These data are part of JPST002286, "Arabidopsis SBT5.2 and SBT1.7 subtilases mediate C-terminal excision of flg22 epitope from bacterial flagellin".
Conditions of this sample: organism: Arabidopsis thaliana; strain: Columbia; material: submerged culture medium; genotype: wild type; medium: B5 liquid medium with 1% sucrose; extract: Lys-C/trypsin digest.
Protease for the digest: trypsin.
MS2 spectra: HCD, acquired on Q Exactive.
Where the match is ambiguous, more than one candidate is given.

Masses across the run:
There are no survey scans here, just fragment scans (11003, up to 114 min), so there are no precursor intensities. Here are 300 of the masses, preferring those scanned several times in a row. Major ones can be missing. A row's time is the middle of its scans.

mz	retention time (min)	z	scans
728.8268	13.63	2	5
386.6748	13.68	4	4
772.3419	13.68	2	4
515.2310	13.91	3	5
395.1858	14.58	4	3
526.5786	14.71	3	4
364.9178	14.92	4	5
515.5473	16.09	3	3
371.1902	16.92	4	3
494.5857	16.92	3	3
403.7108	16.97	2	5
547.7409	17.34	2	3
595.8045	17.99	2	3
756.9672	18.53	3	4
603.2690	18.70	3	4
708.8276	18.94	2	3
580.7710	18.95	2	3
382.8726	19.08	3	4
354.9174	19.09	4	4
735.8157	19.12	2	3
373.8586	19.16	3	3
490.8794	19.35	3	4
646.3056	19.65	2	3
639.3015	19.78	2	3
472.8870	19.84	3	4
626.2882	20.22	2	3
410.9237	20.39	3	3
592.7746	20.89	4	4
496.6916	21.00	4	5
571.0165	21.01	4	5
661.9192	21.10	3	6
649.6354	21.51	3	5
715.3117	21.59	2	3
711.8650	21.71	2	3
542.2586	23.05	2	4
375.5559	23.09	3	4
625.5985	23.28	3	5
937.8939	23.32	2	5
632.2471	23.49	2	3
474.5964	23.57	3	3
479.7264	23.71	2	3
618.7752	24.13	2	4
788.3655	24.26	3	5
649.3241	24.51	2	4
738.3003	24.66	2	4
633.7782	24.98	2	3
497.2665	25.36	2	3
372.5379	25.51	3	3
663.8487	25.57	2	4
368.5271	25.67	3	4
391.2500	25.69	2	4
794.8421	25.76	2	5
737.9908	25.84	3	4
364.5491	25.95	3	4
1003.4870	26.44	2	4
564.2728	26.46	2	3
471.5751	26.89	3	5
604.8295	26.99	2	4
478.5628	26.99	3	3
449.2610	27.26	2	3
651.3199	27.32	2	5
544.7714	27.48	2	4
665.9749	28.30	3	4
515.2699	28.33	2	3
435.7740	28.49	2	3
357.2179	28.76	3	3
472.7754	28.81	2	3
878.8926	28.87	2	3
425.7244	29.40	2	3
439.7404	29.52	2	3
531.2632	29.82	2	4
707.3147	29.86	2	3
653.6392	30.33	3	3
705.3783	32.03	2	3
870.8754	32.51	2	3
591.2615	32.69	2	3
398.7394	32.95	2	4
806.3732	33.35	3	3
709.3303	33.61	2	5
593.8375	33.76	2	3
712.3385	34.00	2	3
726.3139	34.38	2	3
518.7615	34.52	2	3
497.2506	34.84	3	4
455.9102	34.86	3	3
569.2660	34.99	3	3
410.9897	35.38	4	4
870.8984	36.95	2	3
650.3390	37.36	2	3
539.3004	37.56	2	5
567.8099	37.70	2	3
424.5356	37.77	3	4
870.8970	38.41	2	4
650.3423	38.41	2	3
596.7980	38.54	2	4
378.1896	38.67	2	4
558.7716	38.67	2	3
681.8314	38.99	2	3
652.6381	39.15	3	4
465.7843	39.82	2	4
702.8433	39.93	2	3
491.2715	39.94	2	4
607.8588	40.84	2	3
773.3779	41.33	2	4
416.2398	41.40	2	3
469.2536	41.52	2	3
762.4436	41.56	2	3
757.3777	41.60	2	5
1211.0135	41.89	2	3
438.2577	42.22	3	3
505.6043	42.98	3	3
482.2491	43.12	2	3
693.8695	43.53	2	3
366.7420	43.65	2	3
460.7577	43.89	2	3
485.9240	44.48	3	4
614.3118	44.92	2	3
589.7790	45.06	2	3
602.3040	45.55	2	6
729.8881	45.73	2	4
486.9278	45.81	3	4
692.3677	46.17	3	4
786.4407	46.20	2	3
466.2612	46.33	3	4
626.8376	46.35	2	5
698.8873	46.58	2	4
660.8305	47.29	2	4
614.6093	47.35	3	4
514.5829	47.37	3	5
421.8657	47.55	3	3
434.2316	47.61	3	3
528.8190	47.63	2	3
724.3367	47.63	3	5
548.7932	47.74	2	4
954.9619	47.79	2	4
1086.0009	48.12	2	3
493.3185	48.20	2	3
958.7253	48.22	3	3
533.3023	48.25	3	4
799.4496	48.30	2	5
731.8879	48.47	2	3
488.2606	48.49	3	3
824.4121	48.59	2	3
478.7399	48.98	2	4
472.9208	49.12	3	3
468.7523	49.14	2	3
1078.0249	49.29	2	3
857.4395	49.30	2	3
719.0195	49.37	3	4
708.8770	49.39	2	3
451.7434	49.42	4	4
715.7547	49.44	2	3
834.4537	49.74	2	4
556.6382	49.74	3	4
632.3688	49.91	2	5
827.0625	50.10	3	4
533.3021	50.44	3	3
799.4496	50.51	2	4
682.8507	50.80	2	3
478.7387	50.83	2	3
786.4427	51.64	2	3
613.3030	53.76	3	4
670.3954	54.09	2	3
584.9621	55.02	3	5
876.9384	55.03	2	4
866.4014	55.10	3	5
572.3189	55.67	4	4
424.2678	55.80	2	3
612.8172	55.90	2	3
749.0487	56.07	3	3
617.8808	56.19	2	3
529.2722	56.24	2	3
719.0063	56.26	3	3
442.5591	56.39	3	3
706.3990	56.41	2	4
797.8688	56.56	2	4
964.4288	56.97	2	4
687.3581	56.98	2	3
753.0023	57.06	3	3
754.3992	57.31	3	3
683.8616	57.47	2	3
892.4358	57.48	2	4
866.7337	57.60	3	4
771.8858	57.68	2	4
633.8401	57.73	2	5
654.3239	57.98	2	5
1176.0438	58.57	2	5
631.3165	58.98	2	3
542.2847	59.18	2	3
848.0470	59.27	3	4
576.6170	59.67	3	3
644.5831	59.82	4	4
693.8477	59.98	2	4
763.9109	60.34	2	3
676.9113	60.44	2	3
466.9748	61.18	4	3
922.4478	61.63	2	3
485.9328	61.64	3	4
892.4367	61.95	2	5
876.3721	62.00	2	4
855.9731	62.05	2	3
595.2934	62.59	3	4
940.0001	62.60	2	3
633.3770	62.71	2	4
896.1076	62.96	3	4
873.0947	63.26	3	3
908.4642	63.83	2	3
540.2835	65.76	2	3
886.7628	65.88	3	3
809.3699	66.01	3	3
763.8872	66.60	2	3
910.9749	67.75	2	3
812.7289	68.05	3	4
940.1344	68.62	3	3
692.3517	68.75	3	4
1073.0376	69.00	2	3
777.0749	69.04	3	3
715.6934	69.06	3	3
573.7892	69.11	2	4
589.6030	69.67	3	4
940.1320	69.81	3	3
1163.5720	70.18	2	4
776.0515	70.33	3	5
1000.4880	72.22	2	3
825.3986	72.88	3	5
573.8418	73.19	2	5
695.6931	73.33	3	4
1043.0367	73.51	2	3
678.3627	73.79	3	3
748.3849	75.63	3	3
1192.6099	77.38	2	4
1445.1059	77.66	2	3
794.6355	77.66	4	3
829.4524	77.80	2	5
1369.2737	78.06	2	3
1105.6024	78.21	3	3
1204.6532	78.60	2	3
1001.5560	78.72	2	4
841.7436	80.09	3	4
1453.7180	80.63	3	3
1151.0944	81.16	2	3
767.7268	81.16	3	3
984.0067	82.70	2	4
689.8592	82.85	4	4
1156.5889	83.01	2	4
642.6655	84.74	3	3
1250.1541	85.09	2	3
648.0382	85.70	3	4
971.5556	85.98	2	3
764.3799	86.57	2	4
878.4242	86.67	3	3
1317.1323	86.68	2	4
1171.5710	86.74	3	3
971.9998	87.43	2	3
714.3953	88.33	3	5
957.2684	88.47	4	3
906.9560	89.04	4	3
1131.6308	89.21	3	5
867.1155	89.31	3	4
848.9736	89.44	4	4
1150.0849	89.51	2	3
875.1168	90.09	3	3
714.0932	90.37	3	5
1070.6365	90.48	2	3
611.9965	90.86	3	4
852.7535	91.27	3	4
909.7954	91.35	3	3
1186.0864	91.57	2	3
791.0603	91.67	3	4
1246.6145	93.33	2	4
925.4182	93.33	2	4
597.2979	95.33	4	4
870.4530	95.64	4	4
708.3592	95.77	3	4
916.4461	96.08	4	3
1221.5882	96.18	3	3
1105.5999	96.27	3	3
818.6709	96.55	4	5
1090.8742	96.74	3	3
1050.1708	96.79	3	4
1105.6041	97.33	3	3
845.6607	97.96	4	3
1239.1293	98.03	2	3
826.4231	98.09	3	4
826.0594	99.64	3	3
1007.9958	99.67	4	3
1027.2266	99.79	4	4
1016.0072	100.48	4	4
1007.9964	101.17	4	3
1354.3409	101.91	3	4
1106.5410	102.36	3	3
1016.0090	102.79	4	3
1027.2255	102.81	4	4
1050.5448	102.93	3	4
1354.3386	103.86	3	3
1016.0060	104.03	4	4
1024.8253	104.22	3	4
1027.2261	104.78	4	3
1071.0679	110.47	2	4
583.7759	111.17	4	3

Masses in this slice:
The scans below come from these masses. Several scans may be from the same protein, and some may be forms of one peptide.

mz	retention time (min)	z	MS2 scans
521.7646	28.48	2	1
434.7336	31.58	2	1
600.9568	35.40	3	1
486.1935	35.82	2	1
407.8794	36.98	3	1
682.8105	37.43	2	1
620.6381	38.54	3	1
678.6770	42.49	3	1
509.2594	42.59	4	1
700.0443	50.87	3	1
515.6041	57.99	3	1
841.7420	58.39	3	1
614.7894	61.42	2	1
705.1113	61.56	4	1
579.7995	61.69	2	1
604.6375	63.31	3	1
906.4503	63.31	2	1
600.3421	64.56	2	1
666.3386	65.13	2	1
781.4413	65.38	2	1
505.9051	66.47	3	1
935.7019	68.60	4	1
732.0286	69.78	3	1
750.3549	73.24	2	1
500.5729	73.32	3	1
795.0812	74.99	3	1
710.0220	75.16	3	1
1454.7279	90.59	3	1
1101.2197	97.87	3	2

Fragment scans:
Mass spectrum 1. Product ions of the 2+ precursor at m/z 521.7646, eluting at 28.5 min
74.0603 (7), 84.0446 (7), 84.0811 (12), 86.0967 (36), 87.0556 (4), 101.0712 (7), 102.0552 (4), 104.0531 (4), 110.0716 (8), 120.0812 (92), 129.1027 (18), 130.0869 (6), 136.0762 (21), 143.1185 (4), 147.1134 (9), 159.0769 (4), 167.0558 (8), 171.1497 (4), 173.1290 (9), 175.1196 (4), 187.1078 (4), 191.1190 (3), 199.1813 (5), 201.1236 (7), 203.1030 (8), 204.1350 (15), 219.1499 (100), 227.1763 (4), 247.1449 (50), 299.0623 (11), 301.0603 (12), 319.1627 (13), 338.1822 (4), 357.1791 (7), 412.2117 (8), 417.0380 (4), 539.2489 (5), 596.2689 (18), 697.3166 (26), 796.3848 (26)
Likeliest peptide: FVVTGGYDGK [almost certain]
From: Expansin-like A1 (EXLA1, Q9LZT4, Arabidopsis thaliana)
Assigned peaks: imm(T) 74.0603, imm(K-NH3) 84.0811, imm(F) 120.0812, y1-H2O 129.1027, y1-NH3 130.0869, imm(Y) 136.0762, y1 147.1134, int. TG 159.0769, int. VT-CO 173.1290, y2-NH3 187.1078, int. VT 201.1236, y2 204.1350, a2 219.1499, b2 247.1449, y3 319.1627, y5 539.2489, y6 596.2689, y7 697.3166, y8 796.3848

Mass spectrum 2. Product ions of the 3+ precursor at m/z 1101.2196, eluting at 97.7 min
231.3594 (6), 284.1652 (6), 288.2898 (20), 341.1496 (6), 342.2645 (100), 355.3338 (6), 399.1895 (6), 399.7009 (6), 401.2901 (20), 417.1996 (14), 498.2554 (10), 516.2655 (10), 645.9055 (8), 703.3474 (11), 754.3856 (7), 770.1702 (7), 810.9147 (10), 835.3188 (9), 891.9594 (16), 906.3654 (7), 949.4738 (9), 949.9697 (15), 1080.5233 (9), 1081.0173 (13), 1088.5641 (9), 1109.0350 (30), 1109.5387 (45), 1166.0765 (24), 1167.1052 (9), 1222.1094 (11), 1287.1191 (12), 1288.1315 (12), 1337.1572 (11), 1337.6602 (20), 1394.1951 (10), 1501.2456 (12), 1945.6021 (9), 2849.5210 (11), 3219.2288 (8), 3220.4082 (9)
Likeliest peptide: TTVDVITELLGFDDYITPYSEARGEDILR [highly likely]
From: GDSL esterase/lipase At4g18970 (At4g18970, Q93YW8, Arabidopsis thaliana)
Assigned peaks: b3-H2O 284.1652, b4-H2O 399.1895, y3 401.2901, b4 417.1996, b5-H2O 498.2554, b5 516.2655, y12 2+ 703.3474, y15 2+ 891.9594, y16 2+ 949.4738, y16 2+ M+1 949.9697, y18 2+ 1080.5233, y18 2+ M+1 1081.0173, y19 2+ 1109.0350, y19 2+ M+1 1109.5387, y21 2+ 1222.1094, y23 2+ 1337.1572, y23 2+ M+1 1337.6602

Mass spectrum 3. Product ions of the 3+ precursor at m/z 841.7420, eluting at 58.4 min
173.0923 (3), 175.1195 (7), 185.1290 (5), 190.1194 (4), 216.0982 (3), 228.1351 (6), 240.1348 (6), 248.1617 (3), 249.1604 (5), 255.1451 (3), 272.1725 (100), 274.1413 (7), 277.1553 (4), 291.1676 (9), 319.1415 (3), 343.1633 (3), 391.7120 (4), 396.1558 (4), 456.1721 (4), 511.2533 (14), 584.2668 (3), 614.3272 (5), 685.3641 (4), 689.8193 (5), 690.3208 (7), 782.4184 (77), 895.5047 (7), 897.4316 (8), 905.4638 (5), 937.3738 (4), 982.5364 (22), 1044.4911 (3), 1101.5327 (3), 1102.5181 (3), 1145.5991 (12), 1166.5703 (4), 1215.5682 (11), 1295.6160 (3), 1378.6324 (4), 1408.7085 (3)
Likeliest peptide: ALEKPDGGEFGNYYSLPALNDPR [almost certain]
From: Aconitate hydratase 1 (ACO1, Q42560, Arabidopsis thaliana)
Assigned peaks: y1 175.1195, b2 185.1290, int. LN 228.1351, y2-NH3 255.1451, y2 272.1725, int. FGN 319.1415, int. LND 343.1633, y7 2+ 391.7120, int. PDGGE 456.1721, int. PALND 511.2533, y5 614.3272, y6 685.3641, b13 2+ 689.8193, b13 2+ M+1 690.3208, y7 782.4184, y8 895.5047, b9 897.4316, y9 982.5364, b11 1101.5327, y10 1145.5991, b12 1215.5682, b13 1378.6324

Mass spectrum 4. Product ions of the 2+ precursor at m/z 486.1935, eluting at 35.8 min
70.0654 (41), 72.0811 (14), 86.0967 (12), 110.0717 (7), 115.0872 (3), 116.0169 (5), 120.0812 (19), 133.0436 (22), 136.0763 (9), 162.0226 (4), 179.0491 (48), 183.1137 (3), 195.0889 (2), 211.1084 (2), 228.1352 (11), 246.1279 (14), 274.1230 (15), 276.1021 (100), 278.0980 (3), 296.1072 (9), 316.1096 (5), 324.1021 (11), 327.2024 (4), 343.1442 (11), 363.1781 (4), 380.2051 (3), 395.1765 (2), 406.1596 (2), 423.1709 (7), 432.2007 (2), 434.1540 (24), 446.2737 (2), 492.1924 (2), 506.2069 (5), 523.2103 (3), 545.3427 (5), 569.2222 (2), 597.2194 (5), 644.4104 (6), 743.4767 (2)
Likeliest peptide: C(cam)IC(cam)YVPC(cam) [almost certain]
From: Putative defensin-like protein 15 (PDF1.2B, O80994, Arabidopsis thaliana) (or a close relative)
Assigned peaks: imm(P) 70.0654, imm(V) 72.0811, imm(L/I) 86.0967, a1 133.0436, imm(Y) 136.0763, y1 179.0491, a2 246.1279, b2 274.1230, y2 276.1021, int. C(cam)Y-CO 296.1072, int. C(cam)Y 324.1021, a3 406.1596, int. C(cam)YV 423.1709, b3 434.1540, a4 569.2222, b4 597.2194
Likely also present: LNVVVISAR (2+, m/z 485.81): b2 228.1352, b3 327.2024, y4 446.2737, y5 545.3427, y6 644.4104, y7 743.4767

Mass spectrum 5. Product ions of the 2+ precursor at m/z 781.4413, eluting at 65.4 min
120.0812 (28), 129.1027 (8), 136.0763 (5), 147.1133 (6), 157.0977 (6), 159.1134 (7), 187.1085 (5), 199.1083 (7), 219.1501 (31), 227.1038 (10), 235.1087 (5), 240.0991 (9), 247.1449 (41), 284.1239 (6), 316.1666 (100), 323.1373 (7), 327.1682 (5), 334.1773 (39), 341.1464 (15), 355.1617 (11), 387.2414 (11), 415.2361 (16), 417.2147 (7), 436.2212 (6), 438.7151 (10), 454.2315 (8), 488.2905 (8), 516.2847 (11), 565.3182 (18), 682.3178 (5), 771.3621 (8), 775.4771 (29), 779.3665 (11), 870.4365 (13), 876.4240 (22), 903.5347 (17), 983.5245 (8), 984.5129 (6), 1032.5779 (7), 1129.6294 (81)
Likeliest peptide: VFSVPEGAPFTAVLK [highly likely]
From: Ubiquitin-fold modifier 1 (At1g77710, Q9CA23, Arabidopsis thaliana)
Assigned peaks: imm(F) 120.0812, y1-H2O 129.1027, y1 147.1133, int. SV-CO 159.1134, int. SV 187.1085, int. PE-CO 199.1083, a2 219.1501, int. PE 227.1038, int. FS 235.1087, b2 247.1449, int. PEG 284.1239, b3-H2O 316.1666, b3 334.1773, int. PEGA 355.1617, b4-H2O 415.2361, int. APFT 417.2147, int. PFTAV 516.2847, y11 2+ 565.3182, y7 775.4771, y9 903.5347, y10 1032.5779, y11 1129.6294

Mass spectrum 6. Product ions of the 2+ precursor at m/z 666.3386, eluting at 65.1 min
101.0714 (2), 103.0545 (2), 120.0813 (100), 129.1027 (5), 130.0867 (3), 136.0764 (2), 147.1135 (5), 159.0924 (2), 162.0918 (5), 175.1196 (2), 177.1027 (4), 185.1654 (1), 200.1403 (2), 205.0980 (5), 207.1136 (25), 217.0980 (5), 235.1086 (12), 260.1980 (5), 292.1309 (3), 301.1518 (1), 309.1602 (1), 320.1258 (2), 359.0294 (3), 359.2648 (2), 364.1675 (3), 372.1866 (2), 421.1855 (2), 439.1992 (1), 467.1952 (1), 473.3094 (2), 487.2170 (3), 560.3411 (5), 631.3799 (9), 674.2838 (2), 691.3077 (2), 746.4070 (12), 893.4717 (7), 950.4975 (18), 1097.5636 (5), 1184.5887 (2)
Likeliest peptide: FSFGFDASNVLK [highly likely]
From: Serpin-ZX (At1g47710, Q9S7T8, Arabidopsis thaliana)
Assigned peaks: imm(F) 120.0813, y1-H2O 129.1027, y1-NH3 130.0867, y1 147.1135, int. FG-CO 177.1027, int. FG 205.0980, a2 207.1136, b2-H2O 217.0980, b2 235.1086, y2 260.1980, int. SFG 292.1309, int. SNV 301.1518, int. GFD 320.1258, y3 359.2648, b3-H2O 364.1675, int. ASNV 372.1866, b4-H2O 421.1855, b4 439.1992, int. FGFD 467.1952, y4 473.3094, y5 560.3411, y6 631.3799, y7 746.4070, y8 893.4717, y9 950.4975, y10 1097.5636, y11 1184.5887

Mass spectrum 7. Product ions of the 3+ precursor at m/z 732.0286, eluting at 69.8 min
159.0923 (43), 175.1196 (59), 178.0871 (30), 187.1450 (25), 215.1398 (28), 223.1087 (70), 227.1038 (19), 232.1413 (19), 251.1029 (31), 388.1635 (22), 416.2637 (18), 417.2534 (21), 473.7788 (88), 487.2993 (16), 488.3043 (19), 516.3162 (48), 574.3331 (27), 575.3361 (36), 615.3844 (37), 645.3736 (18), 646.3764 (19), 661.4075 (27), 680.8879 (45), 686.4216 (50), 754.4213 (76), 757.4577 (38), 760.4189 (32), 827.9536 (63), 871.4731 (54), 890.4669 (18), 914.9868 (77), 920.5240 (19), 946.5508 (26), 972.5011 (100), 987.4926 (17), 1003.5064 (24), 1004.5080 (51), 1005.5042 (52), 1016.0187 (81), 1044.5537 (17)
Likeliest peptide: YSDSSFFSLVDERPYIIR [almost certain]
From: Cysteine-rich repeat secretory protein 4 (CRRSP4, Q9CAC7, Arabidopsis thaliana)
Assigned peaks: y1 175.1196, a2 223.1087, b2 251.1029, y7 2+ 473.7788, y5 661.4075, y11 2+ 680.8879, y12 2+ 754.4213, y13 2+ 827.9536, y14 2+ 871.4731, y15 2+ 914.9868, y7 946.5508, y16 2+ 972.5011, y17 2+ 1016.0187, y8-NH3 1044.5537

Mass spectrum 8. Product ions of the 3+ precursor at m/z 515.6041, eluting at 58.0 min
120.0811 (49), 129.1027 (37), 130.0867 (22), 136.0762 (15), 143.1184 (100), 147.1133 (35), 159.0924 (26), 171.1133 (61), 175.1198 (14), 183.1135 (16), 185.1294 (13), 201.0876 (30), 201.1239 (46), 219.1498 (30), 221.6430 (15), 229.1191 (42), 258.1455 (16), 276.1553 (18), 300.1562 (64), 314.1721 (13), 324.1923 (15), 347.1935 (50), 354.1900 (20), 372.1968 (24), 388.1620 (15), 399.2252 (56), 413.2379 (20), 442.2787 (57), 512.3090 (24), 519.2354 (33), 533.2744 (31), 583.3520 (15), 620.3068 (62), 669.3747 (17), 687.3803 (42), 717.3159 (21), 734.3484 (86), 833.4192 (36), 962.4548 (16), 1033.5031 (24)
Likeliest peptide: AVEVIAEVNSWAEK [almost certain]
From: Serpin-ZX (At1g47710, Q9S7T8, Arabidopsis thaliana)
Assigned peaks: y1-H2O 129.1027, y1-NH3 130.0867, a2 143.1184, y1 147.1133, imm(W) 159.0924, b2 171.1133, int. IA 185.1294, int. AE 201.0876, int. VE-CO 201.1239, int. VE 229.1191, y2-H2O 258.1455, y2 276.1553, b3 300.1562, int. IAE 314.1721, y3 347.1935, int. NSW 388.1620, b4 399.2252, int. EVIA 413.2379, b5 512.3090, y4 533.2744, b6 583.3520, y5 620.3068, y6-NH3 717.3159, y6 734.3484, y7 833.4192, y8 962.4548, y9 1033.5031

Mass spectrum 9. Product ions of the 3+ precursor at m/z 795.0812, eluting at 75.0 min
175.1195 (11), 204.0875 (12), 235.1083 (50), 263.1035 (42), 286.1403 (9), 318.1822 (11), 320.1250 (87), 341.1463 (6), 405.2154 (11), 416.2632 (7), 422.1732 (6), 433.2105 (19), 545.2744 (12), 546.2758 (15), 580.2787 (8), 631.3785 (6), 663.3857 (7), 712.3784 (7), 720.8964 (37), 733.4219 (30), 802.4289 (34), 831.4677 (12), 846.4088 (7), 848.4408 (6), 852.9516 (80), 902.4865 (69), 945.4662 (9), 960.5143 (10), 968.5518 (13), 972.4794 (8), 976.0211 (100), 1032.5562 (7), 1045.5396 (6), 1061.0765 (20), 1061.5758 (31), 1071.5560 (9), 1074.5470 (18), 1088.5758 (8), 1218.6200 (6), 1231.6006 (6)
Likeliest peptide: DFGLFVTYPLRPEDSLSSIAR [almost certain]
From: Chitin elicitor receptor kinase 1 (CERK1, A8R7E6, Arabidopsis thaliana)
Assigned peaks: y1 175.1195, a2 235.1083, b2 263.1035, int. FGL 318.1822, b3 320.1250, a4 405.2154, b4 433.2105, b5 580.2787, y13-NH3 2+ 712.3784, y13 2+ 720.8964, y7 733.4219, y14 2+ 802.4289, y15 2+ 852.9516, y16 2+ 902.4865, y17 2+ 976.0211, y18 2+ 1032.5562, y19 2+ 1061.0765, y19 2+ M+1 1061.5758, y10 1074.5470

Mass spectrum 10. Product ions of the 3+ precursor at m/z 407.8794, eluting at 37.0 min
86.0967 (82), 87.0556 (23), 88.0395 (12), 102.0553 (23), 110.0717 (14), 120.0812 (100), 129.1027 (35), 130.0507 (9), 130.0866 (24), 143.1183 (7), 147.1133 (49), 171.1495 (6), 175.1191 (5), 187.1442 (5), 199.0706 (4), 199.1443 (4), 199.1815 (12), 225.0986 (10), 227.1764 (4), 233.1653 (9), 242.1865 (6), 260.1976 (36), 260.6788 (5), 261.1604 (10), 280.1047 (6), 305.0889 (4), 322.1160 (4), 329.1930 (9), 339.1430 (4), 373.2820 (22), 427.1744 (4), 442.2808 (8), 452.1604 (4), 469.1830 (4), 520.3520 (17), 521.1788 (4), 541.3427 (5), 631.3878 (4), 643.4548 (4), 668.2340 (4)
Likeliest peptide: NSHFSEFLLK [almost certain]
From: Linoleate 9S-lipoxygenase 1 (LOX1, Q06327, Arabidopsis thaliana)
Assigned peaks: imm(L/I) 86.0967, a1 87.0556, imm(E) 102.0553, imm(H) 110.0717, imm(F) 120.0812, y1-H2O 129.1027, y1-NH3 130.0866, y1 147.1133, y3 2+ 187.1442, int. LL-CO 199.1815, int. SH 225.0986, int. LL 227.1764, int. FL-CO 233.1653, y2-H2O 242.1865, y2 260.1976, y4 2+ 260.6788, int. FL 261.1604, b3-NH3 322.1160, b3 339.1430, y3 373.2820, b4-NH3 469.1830, y4 520.3520, y5-H2O 631.3878

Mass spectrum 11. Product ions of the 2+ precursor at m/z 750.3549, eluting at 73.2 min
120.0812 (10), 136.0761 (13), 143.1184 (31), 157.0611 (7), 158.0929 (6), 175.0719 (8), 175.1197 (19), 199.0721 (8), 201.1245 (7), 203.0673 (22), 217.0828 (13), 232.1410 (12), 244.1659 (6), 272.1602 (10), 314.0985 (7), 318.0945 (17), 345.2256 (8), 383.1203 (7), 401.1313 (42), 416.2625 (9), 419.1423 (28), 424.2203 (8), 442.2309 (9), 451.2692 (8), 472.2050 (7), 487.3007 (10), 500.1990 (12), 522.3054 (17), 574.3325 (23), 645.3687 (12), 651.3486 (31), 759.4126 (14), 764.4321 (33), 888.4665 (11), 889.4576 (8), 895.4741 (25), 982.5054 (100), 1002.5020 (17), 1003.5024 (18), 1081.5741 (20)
Likeliest peptide: SDDTVSMIEAYLR [almost certain]
From: Aconitate hydratase 1 (ACO1, Q42560, Arabidopsis thaliana)
Assigned peaks: imm(Y) 136.0761, y1-NH3 158.0929, a2 175.0719, y1 175.1197, int. DT-H2O 199.0721, int. TV 201.1245, b2 203.0673, int. DT 217.0828, b3 318.0945, b4-H2O 401.1313, b4 419.1423, y3 451.2692, b5-H2O 500.1990, y4 522.3054, y5 651.3486, y6 764.4321, y7 895.4741, y8 982.5054, y9 1081.5741

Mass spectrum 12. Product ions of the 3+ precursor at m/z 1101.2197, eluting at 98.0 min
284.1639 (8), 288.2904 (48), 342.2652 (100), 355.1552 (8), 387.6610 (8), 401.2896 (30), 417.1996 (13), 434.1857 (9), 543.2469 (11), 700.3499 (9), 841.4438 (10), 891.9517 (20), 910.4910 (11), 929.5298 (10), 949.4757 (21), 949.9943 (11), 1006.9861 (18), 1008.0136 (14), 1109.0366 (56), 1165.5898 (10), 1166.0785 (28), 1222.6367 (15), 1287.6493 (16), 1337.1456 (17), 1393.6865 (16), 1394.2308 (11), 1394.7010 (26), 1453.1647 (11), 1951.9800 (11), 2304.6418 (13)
The same precursor as scan 2 and at about the same time. The peaks in common include scan 2's b4, y3, y15 2+, y16 2+, y19 2+ and y23 2+.
Likeliest peptide: TTVDVITELLGFDDYITPYSEARGEDILR [highly likely]
From: GDSL esterase/lipase At4g18970 (At4g18970, Q93YW8, Arabidopsis thaliana)
Assigned peaks: b3-H2O 284.1639, y3 401.2896, b4 417.1996, b8-H2O 841.4438, y15 2+ 891.9517, y8 929.5298, y16 2+ 949.4757, y17 2+ 1006.9861, y19 2+ 1109.0366, y20 2+ 1165.5898, y23 2+ 1337.1456, b25 2+ 1393.6865

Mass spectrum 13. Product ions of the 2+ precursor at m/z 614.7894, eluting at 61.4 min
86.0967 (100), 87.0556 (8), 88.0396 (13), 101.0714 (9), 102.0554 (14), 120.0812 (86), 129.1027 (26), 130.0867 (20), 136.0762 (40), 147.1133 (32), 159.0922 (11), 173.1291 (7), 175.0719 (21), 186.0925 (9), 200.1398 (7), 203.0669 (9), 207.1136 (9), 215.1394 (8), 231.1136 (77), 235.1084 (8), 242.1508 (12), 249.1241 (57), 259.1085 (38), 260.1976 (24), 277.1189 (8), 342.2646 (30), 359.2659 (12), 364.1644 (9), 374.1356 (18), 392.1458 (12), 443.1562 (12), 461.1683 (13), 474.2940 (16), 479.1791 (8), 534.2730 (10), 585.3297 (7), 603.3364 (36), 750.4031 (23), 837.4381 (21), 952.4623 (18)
Likeliest peptide: EFDSFEDVLK [almost certain]
From: Linoleate 9S-lipoxygenase 1 (LOX1, Q06327, Arabidopsis thaliana)
Assigned peaks: imm(L/I) 86.0967, imm(D) 88.0396, a1 102.0554, imm(F) 120.0812, y1-H2O 129.1027, y1-NH3 130.0867, y1 147.1133, int. DS-CO 175.0719, int. DS 203.0669, int. SF-CO 207.1136, int. SF 235.1084, a2 249.1241, b2-H2O 259.1085, y2 260.1976, b2 277.1189, y3 359.2659, b3-H2O 374.1356, b3 392.1458, b4-H2O 461.1683, y4 474.2940, b4 479.1791, y5-H2O 585.3297, y5 603.3364, y6 750.4031, y7 837.4381, y8 952.4623

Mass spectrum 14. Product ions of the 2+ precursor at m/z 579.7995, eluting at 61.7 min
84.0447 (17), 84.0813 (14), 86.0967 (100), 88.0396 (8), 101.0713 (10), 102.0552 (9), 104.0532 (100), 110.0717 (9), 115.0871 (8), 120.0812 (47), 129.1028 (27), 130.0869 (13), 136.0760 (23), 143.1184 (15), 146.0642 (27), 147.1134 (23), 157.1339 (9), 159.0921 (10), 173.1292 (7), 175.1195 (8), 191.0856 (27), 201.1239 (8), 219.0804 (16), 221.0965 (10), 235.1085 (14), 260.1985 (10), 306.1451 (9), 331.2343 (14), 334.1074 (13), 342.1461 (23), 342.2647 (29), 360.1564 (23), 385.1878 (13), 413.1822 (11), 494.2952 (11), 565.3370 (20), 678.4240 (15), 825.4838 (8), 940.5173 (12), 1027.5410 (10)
Likeliest peptide: MSDFLAYALK [almost certain]
From: Linoleate 9S-lipoxygenase 1 (LOX1, Q06327, Arabidopsis thaliana)
Assigned peaks: imm(K-NH3) 84.0813, imm(L/I) 86.0967, imm(D) 88.0396, imm(M) 104.0532, imm(F) 120.0812, y1-H2O 129.1028, y1-NH3 130.0869, imm(Y) 136.0760, y1 147.1134, a2 191.0856, b2 219.0804, int. AY 235.1085, y2 260.1985, int. AYA 306.1451, y3 331.2343, b3 334.1074, y4 494.2952, y5 565.3370, y6 678.4240, y7 825.4838, y8 940.5173, y9 1027.5410

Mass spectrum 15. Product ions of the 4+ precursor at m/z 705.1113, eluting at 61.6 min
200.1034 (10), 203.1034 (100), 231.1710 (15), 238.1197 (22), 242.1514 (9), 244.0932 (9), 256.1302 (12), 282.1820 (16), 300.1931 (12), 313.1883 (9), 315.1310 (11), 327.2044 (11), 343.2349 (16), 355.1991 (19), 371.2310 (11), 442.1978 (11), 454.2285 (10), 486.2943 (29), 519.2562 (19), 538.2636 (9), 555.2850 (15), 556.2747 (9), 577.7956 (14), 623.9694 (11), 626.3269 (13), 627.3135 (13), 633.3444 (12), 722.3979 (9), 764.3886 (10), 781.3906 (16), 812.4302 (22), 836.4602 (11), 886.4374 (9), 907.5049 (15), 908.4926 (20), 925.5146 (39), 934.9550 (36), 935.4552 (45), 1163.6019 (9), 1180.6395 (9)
Likeliest peptide: APILPTENLPEDFDWRDHGAVTPVK [highly likely]
From: Cysteine protease RD19A (RD19A, P43296, Arabidopsis thaliana)
Assigned peaks: b3 282.1820, y7-H2O 2+ 327.2044, y3 343.2349, y11 2+ 633.3444, b7 722.3979, y13 2+ 764.3886, b8 836.4602, y15 2+ 886.4374, y16 2+ 934.9550, y16 2+ M+1 935.4552

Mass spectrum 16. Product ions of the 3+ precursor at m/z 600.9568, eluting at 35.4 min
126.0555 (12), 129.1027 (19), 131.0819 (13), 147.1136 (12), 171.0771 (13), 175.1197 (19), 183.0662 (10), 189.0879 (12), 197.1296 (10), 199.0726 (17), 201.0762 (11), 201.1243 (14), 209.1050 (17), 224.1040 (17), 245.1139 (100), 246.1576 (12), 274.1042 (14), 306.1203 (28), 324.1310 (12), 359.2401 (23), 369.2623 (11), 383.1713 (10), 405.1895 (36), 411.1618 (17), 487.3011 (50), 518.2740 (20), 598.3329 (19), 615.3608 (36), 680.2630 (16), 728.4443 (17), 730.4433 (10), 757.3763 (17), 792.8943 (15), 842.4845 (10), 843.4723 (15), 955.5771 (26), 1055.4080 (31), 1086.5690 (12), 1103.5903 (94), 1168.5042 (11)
Likeliest peptide: ESASDAHPYDIQQLAR [almost certain]
From: GDSL esterase/lipase At4g18970 (At4g18970, Q93YW8, Arabidopsis thaliana)
Assigned peaks: y1 175.1197, a2 189.0879, b2-H2O 199.0726, int. AH 209.1050, y2 246.1576, int. ASD 274.1042, int. DAH 324.1310, y3 359.2401, int. SDAH 411.1618, y4 487.3011, y5-NH3 598.3329, y5 615.3608, b7-H2O 680.2630, y6 728.4443, y13 2+ 757.3763, y14 2+ 792.8943, y7 843.4723, b10-H2O 1055.4080, y9-NH3 1086.5690, y9 1103.5903, b11-H2O 1168.5042

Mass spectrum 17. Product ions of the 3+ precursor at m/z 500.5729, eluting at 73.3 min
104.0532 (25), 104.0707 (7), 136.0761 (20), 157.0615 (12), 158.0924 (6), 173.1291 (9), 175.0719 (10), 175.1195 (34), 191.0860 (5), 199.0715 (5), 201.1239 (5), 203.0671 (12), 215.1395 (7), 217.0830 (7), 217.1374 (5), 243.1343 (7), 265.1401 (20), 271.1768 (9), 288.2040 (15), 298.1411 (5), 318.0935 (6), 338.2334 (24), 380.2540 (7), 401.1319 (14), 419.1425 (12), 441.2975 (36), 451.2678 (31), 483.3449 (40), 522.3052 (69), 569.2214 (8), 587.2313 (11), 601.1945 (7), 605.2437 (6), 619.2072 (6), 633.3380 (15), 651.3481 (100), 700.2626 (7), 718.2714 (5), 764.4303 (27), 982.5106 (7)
The same neutral mass as scan 11, at another charge and at about the same time. Shared peaks include that scan's b3, b4, y1, y3, y4, y5, y6 and y8.
Likeliest peptide: SDDTVSMIEAYLR [almost certain]
From: Aconitate hydratase 1 (ACO1, Q42560, Arabidopsis thaliana)
Assigned peaks: imm(M) 104.0532, imm(Y) 136.0761, y1-NH3 158.0924, int. TV-CO 173.1291, a2 175.0719, y1 175.1195, int. DT-H2O 199.0715, int. TV 201.1239, b2 203.0671, int. IE-CO 215.1395, int. DT 217.0830, int. IE 243.1343, y2-NH3 271.1768, y2 288.2040, b3 318.0935, b4-H2O 401.1319, b4 419.1425, y3 451.2678, y4 522.3052, b6-H2O 587.2313, b6 605.2437, y5-H2O 633.3380, y5 651.3481, b7-H2O 718.2714, y6 764.4303, y8 982.5106

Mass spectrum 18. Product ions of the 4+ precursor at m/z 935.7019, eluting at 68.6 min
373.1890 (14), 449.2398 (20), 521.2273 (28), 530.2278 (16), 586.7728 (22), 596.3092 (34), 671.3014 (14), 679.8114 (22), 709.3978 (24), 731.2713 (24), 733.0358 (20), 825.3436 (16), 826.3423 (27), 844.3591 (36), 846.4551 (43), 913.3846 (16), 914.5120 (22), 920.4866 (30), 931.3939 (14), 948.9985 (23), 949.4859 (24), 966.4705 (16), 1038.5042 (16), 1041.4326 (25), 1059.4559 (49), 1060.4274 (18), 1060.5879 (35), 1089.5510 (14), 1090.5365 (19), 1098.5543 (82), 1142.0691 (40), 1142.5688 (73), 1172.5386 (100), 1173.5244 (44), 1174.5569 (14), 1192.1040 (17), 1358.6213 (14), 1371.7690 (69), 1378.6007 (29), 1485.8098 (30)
Likeliest peptide: NGHDYGSISQIWVSPSDGPQENPTITIHLFGSASK [almost certain]
From: hypothetical protein (AT9943_LOCUS19906, A0A7G2FG01, Arabidopsis thaliana)
Assigned peaks: int. WVS 373.1890, y5 449.2398, b10-H2O 2+ 521.2273, b10 2+ 530.2278, b11 2+ 586.7728, y6 596.3092, b12-NH3 2+ 671.3014, b12 2+ 679.8114, y7 709.3978, b7 731.2713, b8-H2O 826.3423, b8 844.3591, y8 846.4551, b9-H2O 913.3846, y17 2+ 920.4866, b9 931.3939, y18 2+ 948.9985, b10-H2O 1041.4326, b10 1059.4559, y10 1060.5879, y21-H2O 2+ 1089.5510, y21 2+ 1098.5543, y22 2+ 1142.0691, y22 2+ M+1 1142.5688, b11 1172.5386, b12 1358.6213, y13 1371.7690, y14 1485.8098

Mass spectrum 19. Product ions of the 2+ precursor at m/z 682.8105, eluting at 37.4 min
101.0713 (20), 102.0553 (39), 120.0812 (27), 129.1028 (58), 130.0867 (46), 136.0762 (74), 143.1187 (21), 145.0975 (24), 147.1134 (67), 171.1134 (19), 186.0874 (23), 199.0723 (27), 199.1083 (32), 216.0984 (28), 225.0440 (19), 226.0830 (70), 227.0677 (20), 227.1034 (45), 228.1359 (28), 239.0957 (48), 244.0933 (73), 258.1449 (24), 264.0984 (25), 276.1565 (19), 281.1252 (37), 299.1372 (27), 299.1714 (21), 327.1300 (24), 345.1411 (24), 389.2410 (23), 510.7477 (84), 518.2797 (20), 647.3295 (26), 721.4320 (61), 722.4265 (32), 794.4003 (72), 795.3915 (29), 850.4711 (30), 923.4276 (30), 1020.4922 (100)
Likeliest peptide: ENTPEFEELEK [highly likely]
From: Linoleate 9S-lipoxygenase 1 (LOX1, Q06327, Arabidopsis thaliana)
Assigned peaks: a1 102.0553, imm(F) 120.0812, y1-H2O 129.1028, y1-NH3 130.0867, y1 147.1134, int. TP-CO 171.1134, int. TP 199.1083, a2 216.0984, b2-H2O 226.0830, b2-NH3 227.0677, int. PE 227.1034, b2 244.0933, y2-H2O 258.1449, y2 276.1565, b3-H2O 327.1300, b3 345.1411, y3 389.2410, y8 2+ 510.7477, y4 518.2797, y5 647.3295, y6 794.4003, y7 923.4276, y8 1020.4922

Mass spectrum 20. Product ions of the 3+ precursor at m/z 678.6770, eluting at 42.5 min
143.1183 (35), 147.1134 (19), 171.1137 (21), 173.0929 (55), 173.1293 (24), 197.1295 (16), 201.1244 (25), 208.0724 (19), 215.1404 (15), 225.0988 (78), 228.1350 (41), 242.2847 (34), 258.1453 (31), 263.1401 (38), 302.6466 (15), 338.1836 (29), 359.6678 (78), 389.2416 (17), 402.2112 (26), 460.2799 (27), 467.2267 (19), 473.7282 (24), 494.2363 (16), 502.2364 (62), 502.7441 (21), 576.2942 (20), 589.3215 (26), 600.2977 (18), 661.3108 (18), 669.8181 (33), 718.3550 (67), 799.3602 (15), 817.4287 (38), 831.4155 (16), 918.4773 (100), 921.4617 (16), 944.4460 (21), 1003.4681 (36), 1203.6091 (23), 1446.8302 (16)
Likeliest peptide: SHIEHNLDGLTVEEALEK [almost certain]
From: Linoleate 9S-lipoxygenase 1 (LOX1, Q06327, Arabidopsis thaliana)
Assigned peaks: int. GL-CO 143.1183, y1 147.1134, int. GL 171.1137, int. TV-CO 173.1293, int. LT-H2O 197.1295, int. TV 201.1244, int. LT 215.1404, b2 225.0988, int. NL 228.1350, y2-H2O 258.1453, b5 2+ 302.6466, b3 338.1836, b6 2+ 359.6678, y3 389.2416, y4 460.2799, b4 467.2267, b8 2+ 473.7282, int. IEHN 494.2363, b9 2+ 502.2364, y5 589.3215, b11-H2O 2+ 600.2977, y6 718.3550, y7 817.4287, b7 831.4155, y8 918.4773, b9 1003.4681, y11 1203.6091

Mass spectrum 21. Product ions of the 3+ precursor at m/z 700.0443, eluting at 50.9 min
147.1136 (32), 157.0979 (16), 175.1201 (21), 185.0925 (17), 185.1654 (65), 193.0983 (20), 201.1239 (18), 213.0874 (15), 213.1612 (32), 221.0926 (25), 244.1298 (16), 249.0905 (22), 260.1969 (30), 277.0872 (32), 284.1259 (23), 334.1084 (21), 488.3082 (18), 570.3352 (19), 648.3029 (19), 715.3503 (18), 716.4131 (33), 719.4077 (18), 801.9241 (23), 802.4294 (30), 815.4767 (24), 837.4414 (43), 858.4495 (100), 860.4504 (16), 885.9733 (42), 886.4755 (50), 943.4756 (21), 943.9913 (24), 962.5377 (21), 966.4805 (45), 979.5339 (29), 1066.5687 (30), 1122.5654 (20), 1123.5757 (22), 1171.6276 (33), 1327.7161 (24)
Likeliest peptide: VLDPAFQGVGQKPGTEIWR [highly likely]
From: Villin-3 (VLN3, O81645, Arabidopsis thaliana)
Assigned peaks: y1 175.1201, a2 185.1654, b2 213.1612, int. DPA 284.1259, y14 2+ 801.9241, y14 2+ M+1 802.4294, y15 2+ 837.4414, y7 858.4495, b17-H2O 2+ 860.4504, y16 2+ 885.9733, y16 2+ M+1 886.4755, y17 2+ 943.4756, y10 1171.6276, y12 1327.7161

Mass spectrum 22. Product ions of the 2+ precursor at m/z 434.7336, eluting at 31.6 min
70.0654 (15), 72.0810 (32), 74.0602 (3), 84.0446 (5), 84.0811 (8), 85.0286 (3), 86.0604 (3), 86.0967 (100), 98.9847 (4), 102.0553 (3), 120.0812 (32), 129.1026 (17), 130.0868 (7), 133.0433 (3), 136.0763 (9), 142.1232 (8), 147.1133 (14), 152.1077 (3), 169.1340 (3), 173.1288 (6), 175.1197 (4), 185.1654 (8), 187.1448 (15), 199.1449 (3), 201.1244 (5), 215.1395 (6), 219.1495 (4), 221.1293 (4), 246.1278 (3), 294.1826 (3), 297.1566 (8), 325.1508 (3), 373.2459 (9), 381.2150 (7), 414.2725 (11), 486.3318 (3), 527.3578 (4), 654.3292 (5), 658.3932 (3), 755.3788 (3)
Likeliest peptide: LTC(cam)ISFK [almost certain]
From: MD-2-related lipid-recognition domain-containing protein (AN1_LOCUS14714, A0A654FH82, Arabidopsis thaliana)
Assigned peaks: imm(T) 74.0602, imm(K-NH3) 84.0811, imm(L/I) 86.0967, imm(F) 120.0812, y1-H2O 129.1026, y1-NH3 130.0868, imm(C(cam)) 133.0433, y1 147.1133, int. IS-CO 173.1288, a2 187.1448, int. IS 201.1244, b2 215.1395, y2 294.1826, y3 381.2150, y5 654.3292, y6 755.3788

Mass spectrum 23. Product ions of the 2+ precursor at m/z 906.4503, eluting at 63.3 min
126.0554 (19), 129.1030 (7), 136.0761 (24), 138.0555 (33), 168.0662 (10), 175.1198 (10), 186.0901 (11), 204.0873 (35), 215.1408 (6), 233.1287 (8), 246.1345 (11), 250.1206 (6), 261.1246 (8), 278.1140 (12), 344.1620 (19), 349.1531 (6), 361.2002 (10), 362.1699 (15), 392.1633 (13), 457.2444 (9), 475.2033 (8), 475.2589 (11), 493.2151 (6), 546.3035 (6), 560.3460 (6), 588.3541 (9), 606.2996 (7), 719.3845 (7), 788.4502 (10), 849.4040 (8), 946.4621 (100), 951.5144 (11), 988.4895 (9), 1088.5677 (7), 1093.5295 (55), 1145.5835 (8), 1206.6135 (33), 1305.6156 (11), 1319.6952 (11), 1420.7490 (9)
Likeliest peptide: MPYTLLFPSSEGGVTGR [almost certain]
From: Linoleate 9S-lipoxygenase 1 (LOX1, Q06327, Arabidopsis thaliana)
Assigned peaks: imm(Y) 136.0761, y1 175.1198, int. TL 215.1408, int. PY-CO 233.1287, int. PY 261.1246, int. PYT-H2O 344.1620, int. PYT 362.1699, b3 392.1633, b4-H2O 475.2033, int. PYTL 475.2589, b4 493.2151, y6 546.3035, b5 606.2996, b6 719.3845, y9 849.4040, y10 946.4621, y11 1093.5295, y12 1206.6135, b12-H2O 1305.6156, y13 1319.6952, y14 1420.7490

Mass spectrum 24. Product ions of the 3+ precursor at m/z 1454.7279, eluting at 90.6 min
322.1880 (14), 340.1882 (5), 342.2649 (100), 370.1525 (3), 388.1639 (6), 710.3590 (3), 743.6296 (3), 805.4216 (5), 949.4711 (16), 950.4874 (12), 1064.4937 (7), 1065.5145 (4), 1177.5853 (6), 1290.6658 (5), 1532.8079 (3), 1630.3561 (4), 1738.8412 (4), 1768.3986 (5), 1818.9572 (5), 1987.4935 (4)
Likeliest peptide: no confident match

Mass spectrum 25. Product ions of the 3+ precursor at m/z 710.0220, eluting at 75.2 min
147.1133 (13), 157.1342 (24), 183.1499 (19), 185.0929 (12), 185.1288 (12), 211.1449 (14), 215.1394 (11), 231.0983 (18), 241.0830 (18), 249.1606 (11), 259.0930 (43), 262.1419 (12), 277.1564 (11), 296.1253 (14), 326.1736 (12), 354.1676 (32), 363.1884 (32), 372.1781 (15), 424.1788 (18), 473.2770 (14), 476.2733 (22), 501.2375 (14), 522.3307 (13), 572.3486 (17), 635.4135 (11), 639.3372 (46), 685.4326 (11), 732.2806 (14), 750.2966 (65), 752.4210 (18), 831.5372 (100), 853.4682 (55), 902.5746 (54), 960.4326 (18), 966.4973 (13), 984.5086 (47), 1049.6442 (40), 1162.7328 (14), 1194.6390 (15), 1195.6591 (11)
Likeliest peptide: ALPSESSFDPLMTLYLTDK [almost certain]
From: Dihydroorotase, mitochondrial (PYR4, O04904, Arabidopsis thaliana)
Assigned peaks: y1 147.1133, a2 157.1342, b2 185.1288, y2 262.1419, int. DPL 326.1736, y3 363.1884, y4 476.2733, y5 639.3372, y6 752.4210, y7 853.4682, y8-H2O 966.4973, y8 984.5086, y10 1194.6390
Likely also present: EELFAPVLYVLK (2+, m/z 710.91): b2 259.0930, b3 372.1781, y4 522.3307, y5 635.4135, y7 831.5372, y8 902.5746, y9 1049.6442, y10 1162.7328

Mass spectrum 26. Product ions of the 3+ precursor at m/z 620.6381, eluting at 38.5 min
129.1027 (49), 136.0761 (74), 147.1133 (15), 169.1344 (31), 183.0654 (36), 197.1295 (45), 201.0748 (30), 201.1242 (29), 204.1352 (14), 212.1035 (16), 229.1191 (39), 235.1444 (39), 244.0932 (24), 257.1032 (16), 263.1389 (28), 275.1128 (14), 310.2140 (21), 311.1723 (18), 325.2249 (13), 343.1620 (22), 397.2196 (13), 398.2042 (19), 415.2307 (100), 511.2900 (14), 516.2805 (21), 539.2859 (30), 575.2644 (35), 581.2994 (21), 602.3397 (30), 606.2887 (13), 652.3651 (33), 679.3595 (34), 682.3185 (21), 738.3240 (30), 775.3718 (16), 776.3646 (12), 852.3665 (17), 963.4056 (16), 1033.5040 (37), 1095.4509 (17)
Likeliest peptide: unassigned

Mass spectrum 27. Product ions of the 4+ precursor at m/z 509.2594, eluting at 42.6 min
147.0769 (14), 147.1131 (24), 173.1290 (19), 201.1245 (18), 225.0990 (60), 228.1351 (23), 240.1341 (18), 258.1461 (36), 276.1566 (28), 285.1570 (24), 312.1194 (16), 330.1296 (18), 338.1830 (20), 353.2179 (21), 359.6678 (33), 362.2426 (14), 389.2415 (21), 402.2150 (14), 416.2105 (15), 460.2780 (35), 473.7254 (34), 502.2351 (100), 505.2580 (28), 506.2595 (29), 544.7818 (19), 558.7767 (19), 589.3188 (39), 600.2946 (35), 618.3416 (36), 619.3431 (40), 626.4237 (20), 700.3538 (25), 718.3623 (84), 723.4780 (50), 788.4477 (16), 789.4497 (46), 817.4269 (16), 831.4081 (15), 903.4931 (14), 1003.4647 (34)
The same neutral mass as scan 20, in a different charge state and at about the same time. Recurring here: scan 20's b9, b9 2+, y1, y3, y4, y5, y6 and y7.
Likeliest peptide: SHIEHNLDGLTVEEALEK [almost certain]
From: Linoleate 9S-lipoxygenase 1 (LOX1, Q06327, Arabidopsis thaliana)
Assigned peaks: y1 147.1131, int. TV-CO 173.1290, int. TV 201.1245, b2 225.0990, int. NL 228.1351, y2-H2O 258.1461, y2 276.1566, int. EEA-H2O 312.1194, int. EEA 330.1296, b3 338.1830, b6 2+ 359.6678, y3 389.2415, b7 2+ 416.2105, y4 460.2780, b8 2+ 473.7254, b9 2+ 502.2351, b10 2+ 558.7767, y5 589.3188, b11-H2O 2+ 600.2946, y6-H2O 700.3538, y6 718.3623, y7 817.4269, b7 831.4081, b9 1003.4647

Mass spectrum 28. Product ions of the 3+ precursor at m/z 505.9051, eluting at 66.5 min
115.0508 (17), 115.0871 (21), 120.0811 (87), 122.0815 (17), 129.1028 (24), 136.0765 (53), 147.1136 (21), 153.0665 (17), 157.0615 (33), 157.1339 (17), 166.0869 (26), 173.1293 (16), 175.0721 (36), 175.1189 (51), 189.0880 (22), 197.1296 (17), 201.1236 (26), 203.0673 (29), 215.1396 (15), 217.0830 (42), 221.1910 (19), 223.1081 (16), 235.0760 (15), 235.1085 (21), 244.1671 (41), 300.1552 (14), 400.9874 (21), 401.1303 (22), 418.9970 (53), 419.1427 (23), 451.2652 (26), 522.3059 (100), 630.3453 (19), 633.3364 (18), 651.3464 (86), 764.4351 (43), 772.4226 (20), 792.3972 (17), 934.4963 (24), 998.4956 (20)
Relative to scan 17, this peptide measures about 16.00 Da heavier. Shared peaks include scan 17's b2, b4, y1, y3, y4, y5 and y6. Shifted by that mass: scan 17's y8 to 998.4956.
Likeliest peptide: SDDTVSM(ox)IEAYLR [almost certain]
From: Aconitate hydratase 1 (ACO1, Q42560, Arabidopsis thaliana)
Assigned peaks: imm(Y) 136.0765, int. TV-CO 173.1293, a2 175.0721, y1 175.1189, int. DT-CO 189.0880, int. TV 201.1236, b2 203.0673, int. DT 217.0830, int. SM(ox) 235.0760, int. AY 235.1085, b4-H2O 401.1303, b4 419.1427, y3 451.2652, y4 522.3059, y5-H2O 633.3364, y5 651.3464, y6 764.4351, y8-CH4SO 934.4963, y8 998.4956

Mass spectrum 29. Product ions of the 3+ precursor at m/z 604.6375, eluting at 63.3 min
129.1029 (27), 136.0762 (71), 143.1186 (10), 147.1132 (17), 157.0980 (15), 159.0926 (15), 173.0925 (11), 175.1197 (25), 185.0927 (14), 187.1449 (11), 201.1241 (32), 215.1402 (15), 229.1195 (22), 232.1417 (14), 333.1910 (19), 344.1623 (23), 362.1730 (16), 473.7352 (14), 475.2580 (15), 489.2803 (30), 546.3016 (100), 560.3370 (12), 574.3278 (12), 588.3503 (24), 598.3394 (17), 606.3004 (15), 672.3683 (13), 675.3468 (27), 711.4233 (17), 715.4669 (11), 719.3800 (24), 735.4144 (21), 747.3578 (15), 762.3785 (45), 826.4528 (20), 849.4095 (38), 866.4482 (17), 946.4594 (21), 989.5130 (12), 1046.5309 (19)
The same neutral mass as scan 23, in a different charge state and at about the same time. Shared peaks include scan 23's b5, b6, y1, y6, y9 and y10.
Likeliest peptide: MPYTLLFPSSEGGVTGR [almost certain]
From: Linoleate 9S-lipoxygenase 1 (LOX1, Q06327, Arabidopsis thaliana)
Assigned peaks: int. GV-CO 129.1029, imm(Y) 136.0762, int. GV 157.0980, y1 175.1197, int. PS 185.0927, int. TL-CO 187.1449, int. VT 201.1241, int. TL 215.1402, y2 232.1417, y3 333.1910, int. PYT-H2O 344.1623, int. PYT 362.1730, y10 2+ 473.7352, int. PYTL 475.2580, y5 489.2803, y6 546.3016, b5 606.3004, y7 675.3468, b6 719.3800, int. PYTLLF 735.4144, y8 762.3785, y9 849.4095, b7 866.4482, y10 946.4594
Likely also present: YGYDLYIFR (2+, m/z 605.30): y4 598.3394, y5 711.4233, y6 826.4528, y7 989.5130, y8 1046.5309

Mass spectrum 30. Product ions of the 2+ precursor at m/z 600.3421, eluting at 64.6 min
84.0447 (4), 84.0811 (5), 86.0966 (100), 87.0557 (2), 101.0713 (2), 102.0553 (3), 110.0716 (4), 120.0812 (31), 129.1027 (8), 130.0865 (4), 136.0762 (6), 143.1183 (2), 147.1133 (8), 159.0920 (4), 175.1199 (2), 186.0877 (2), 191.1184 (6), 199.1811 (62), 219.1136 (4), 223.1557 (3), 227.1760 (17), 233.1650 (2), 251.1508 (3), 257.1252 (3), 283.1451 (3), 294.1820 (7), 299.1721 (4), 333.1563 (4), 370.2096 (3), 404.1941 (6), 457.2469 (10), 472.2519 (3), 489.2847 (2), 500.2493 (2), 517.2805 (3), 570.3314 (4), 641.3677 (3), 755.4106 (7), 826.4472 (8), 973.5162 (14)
Likeliest peptide: LIFANALYFK [almost certain]
From: Serpin-ZX (At1g47710, Q9S7T8, Arabidopsis thaliana)
Assigned peaks: imm(K-NH3) 84.0811, imm(L/I) 86.0966, imm(N) 87.0557, imm(F) 120.0812, y1-H2O 129.1027, y1-NH3 130.0865, imm(Y) 136.0762, y1 147.1133, int. AN 186.0877, int. FA-CO 191.1184, a2 199.1811, int. FA 219.1136, b2 227.1760, int. ANA 257.1252, y2 294.1820, int. NAL 299.1721, int. FAN 333.1563, int. ANAL 370.2096, int. FANA 404.1941, y3 457.2469, y4 570.3314, y5 641.3677, y6 755.4106, y7 826.4472, y8 973.5162

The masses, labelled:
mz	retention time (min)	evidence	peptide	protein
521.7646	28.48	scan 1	FVVTGGYDGK	EXLA1
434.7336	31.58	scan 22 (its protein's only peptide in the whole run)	LTC(cam)ISFK	MD-2-related lipid-recognition domain-containing protein (A0A654FH82) (rests on one peptide)
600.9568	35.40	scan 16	ESASDAHPYDIQQLAR	At4g18970
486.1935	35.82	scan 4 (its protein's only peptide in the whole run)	C(cam)IC(cam)YVPC(cam)	PDF1.2B (or a close relative) (rests on one peptide)
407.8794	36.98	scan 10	NSHFSEFLLK	LOX1
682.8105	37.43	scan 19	ENTPEFEELEK	LOX1
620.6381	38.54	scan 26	unlabelled	-
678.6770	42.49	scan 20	SHIEHNLDGLTVEEALEK	LOX1
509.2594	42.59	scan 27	SHIEHNLDGLTVEEALEK	LOX1
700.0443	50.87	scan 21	VLDPAFQGVGQKPGTEIWR	VLN3
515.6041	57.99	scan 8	AVEVIAEVNSWAEK	At1g47710
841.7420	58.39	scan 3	ALEKPDGGEFGNYYSLPALNDPR	ACO1
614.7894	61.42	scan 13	EFDSFEDVLK	LOX1
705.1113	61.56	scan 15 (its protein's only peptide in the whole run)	APILPTENLPEDFDWRDHGAVTPVK	RD19A (rests on one peptide)
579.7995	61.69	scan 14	MSDFLAYALK	LOX1
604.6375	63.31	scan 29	MPYTLLFPSSEGGVTGR	LOX1
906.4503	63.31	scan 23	MPYTLLFPSSEGGVTGR	LOX1
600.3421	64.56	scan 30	LIFANALYFK	At1g47710
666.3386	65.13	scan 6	FSFGFDASNVLK	At1g47710
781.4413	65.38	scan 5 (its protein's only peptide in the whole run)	VFSVPEGAPFTAVLK	At1g77710 (rests on one peptide)
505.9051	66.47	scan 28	SDDTVSM(ox)IEAYLR	ACO1
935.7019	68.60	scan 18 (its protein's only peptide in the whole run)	NGHDYGSISQIWVSPSDGPQENPTITIHLFGSASK	hypothetical protein (A0A7G2FG01) (rests on one peptide)
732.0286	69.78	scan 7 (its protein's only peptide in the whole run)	YSDSSFFSLVDERPYIIR	CRRSP4 (rests on one peptide)
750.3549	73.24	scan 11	SDDTVSMIEAYLR	ACO1
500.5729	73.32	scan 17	SDDTVSMIEAYLR	ACO1
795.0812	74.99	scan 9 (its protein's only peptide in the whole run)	DFGLFVTYPLRPEDSLSSIAR	CERK1 (rests on one peptide)
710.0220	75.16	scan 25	ALPSESSFDPLMTLYLTDK	PYR4
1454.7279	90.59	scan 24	unlabelled	-
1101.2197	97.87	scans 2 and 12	TTVDVITELLGFDDYITPYSEARGEDILR	At4g18970

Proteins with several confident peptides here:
- Scans 2, 12 and 16: 2 peptides of GDSL esterase/lipase At4g18970 (At4g18970, Q93YW8, Arabidopsis thaliana). These scans cover residues 73-101 and 345-360 of its 361 residues.
- Scans 3, 11, 17 and 28: 2 peptides of Aconitate hydratase 1 (ACO1, Q42560, Arabidopsis thaliana). These scans cover residues 13-35 and 330-342 of its 898 residues.
- Scans 6, 8 and 30: 3 peptides of Serpin-ZX (At1g47710, Q9S7T8, Arabidopsis thaliana). These scans cover residues 131-144, 165-174 and 282-293 of its 391 residues.
- Scans 10, 13, 14, 19, 20, 23, 27 and 29: 6 peptides of Linoleate 9S-lipoxygenase 1 (LOX1, Q06327, Arabidopsis thaliana). These scans cover residues 117-126, 269-278, 298-307, 406-423, 739-749 and 835-851 of its 859 residues.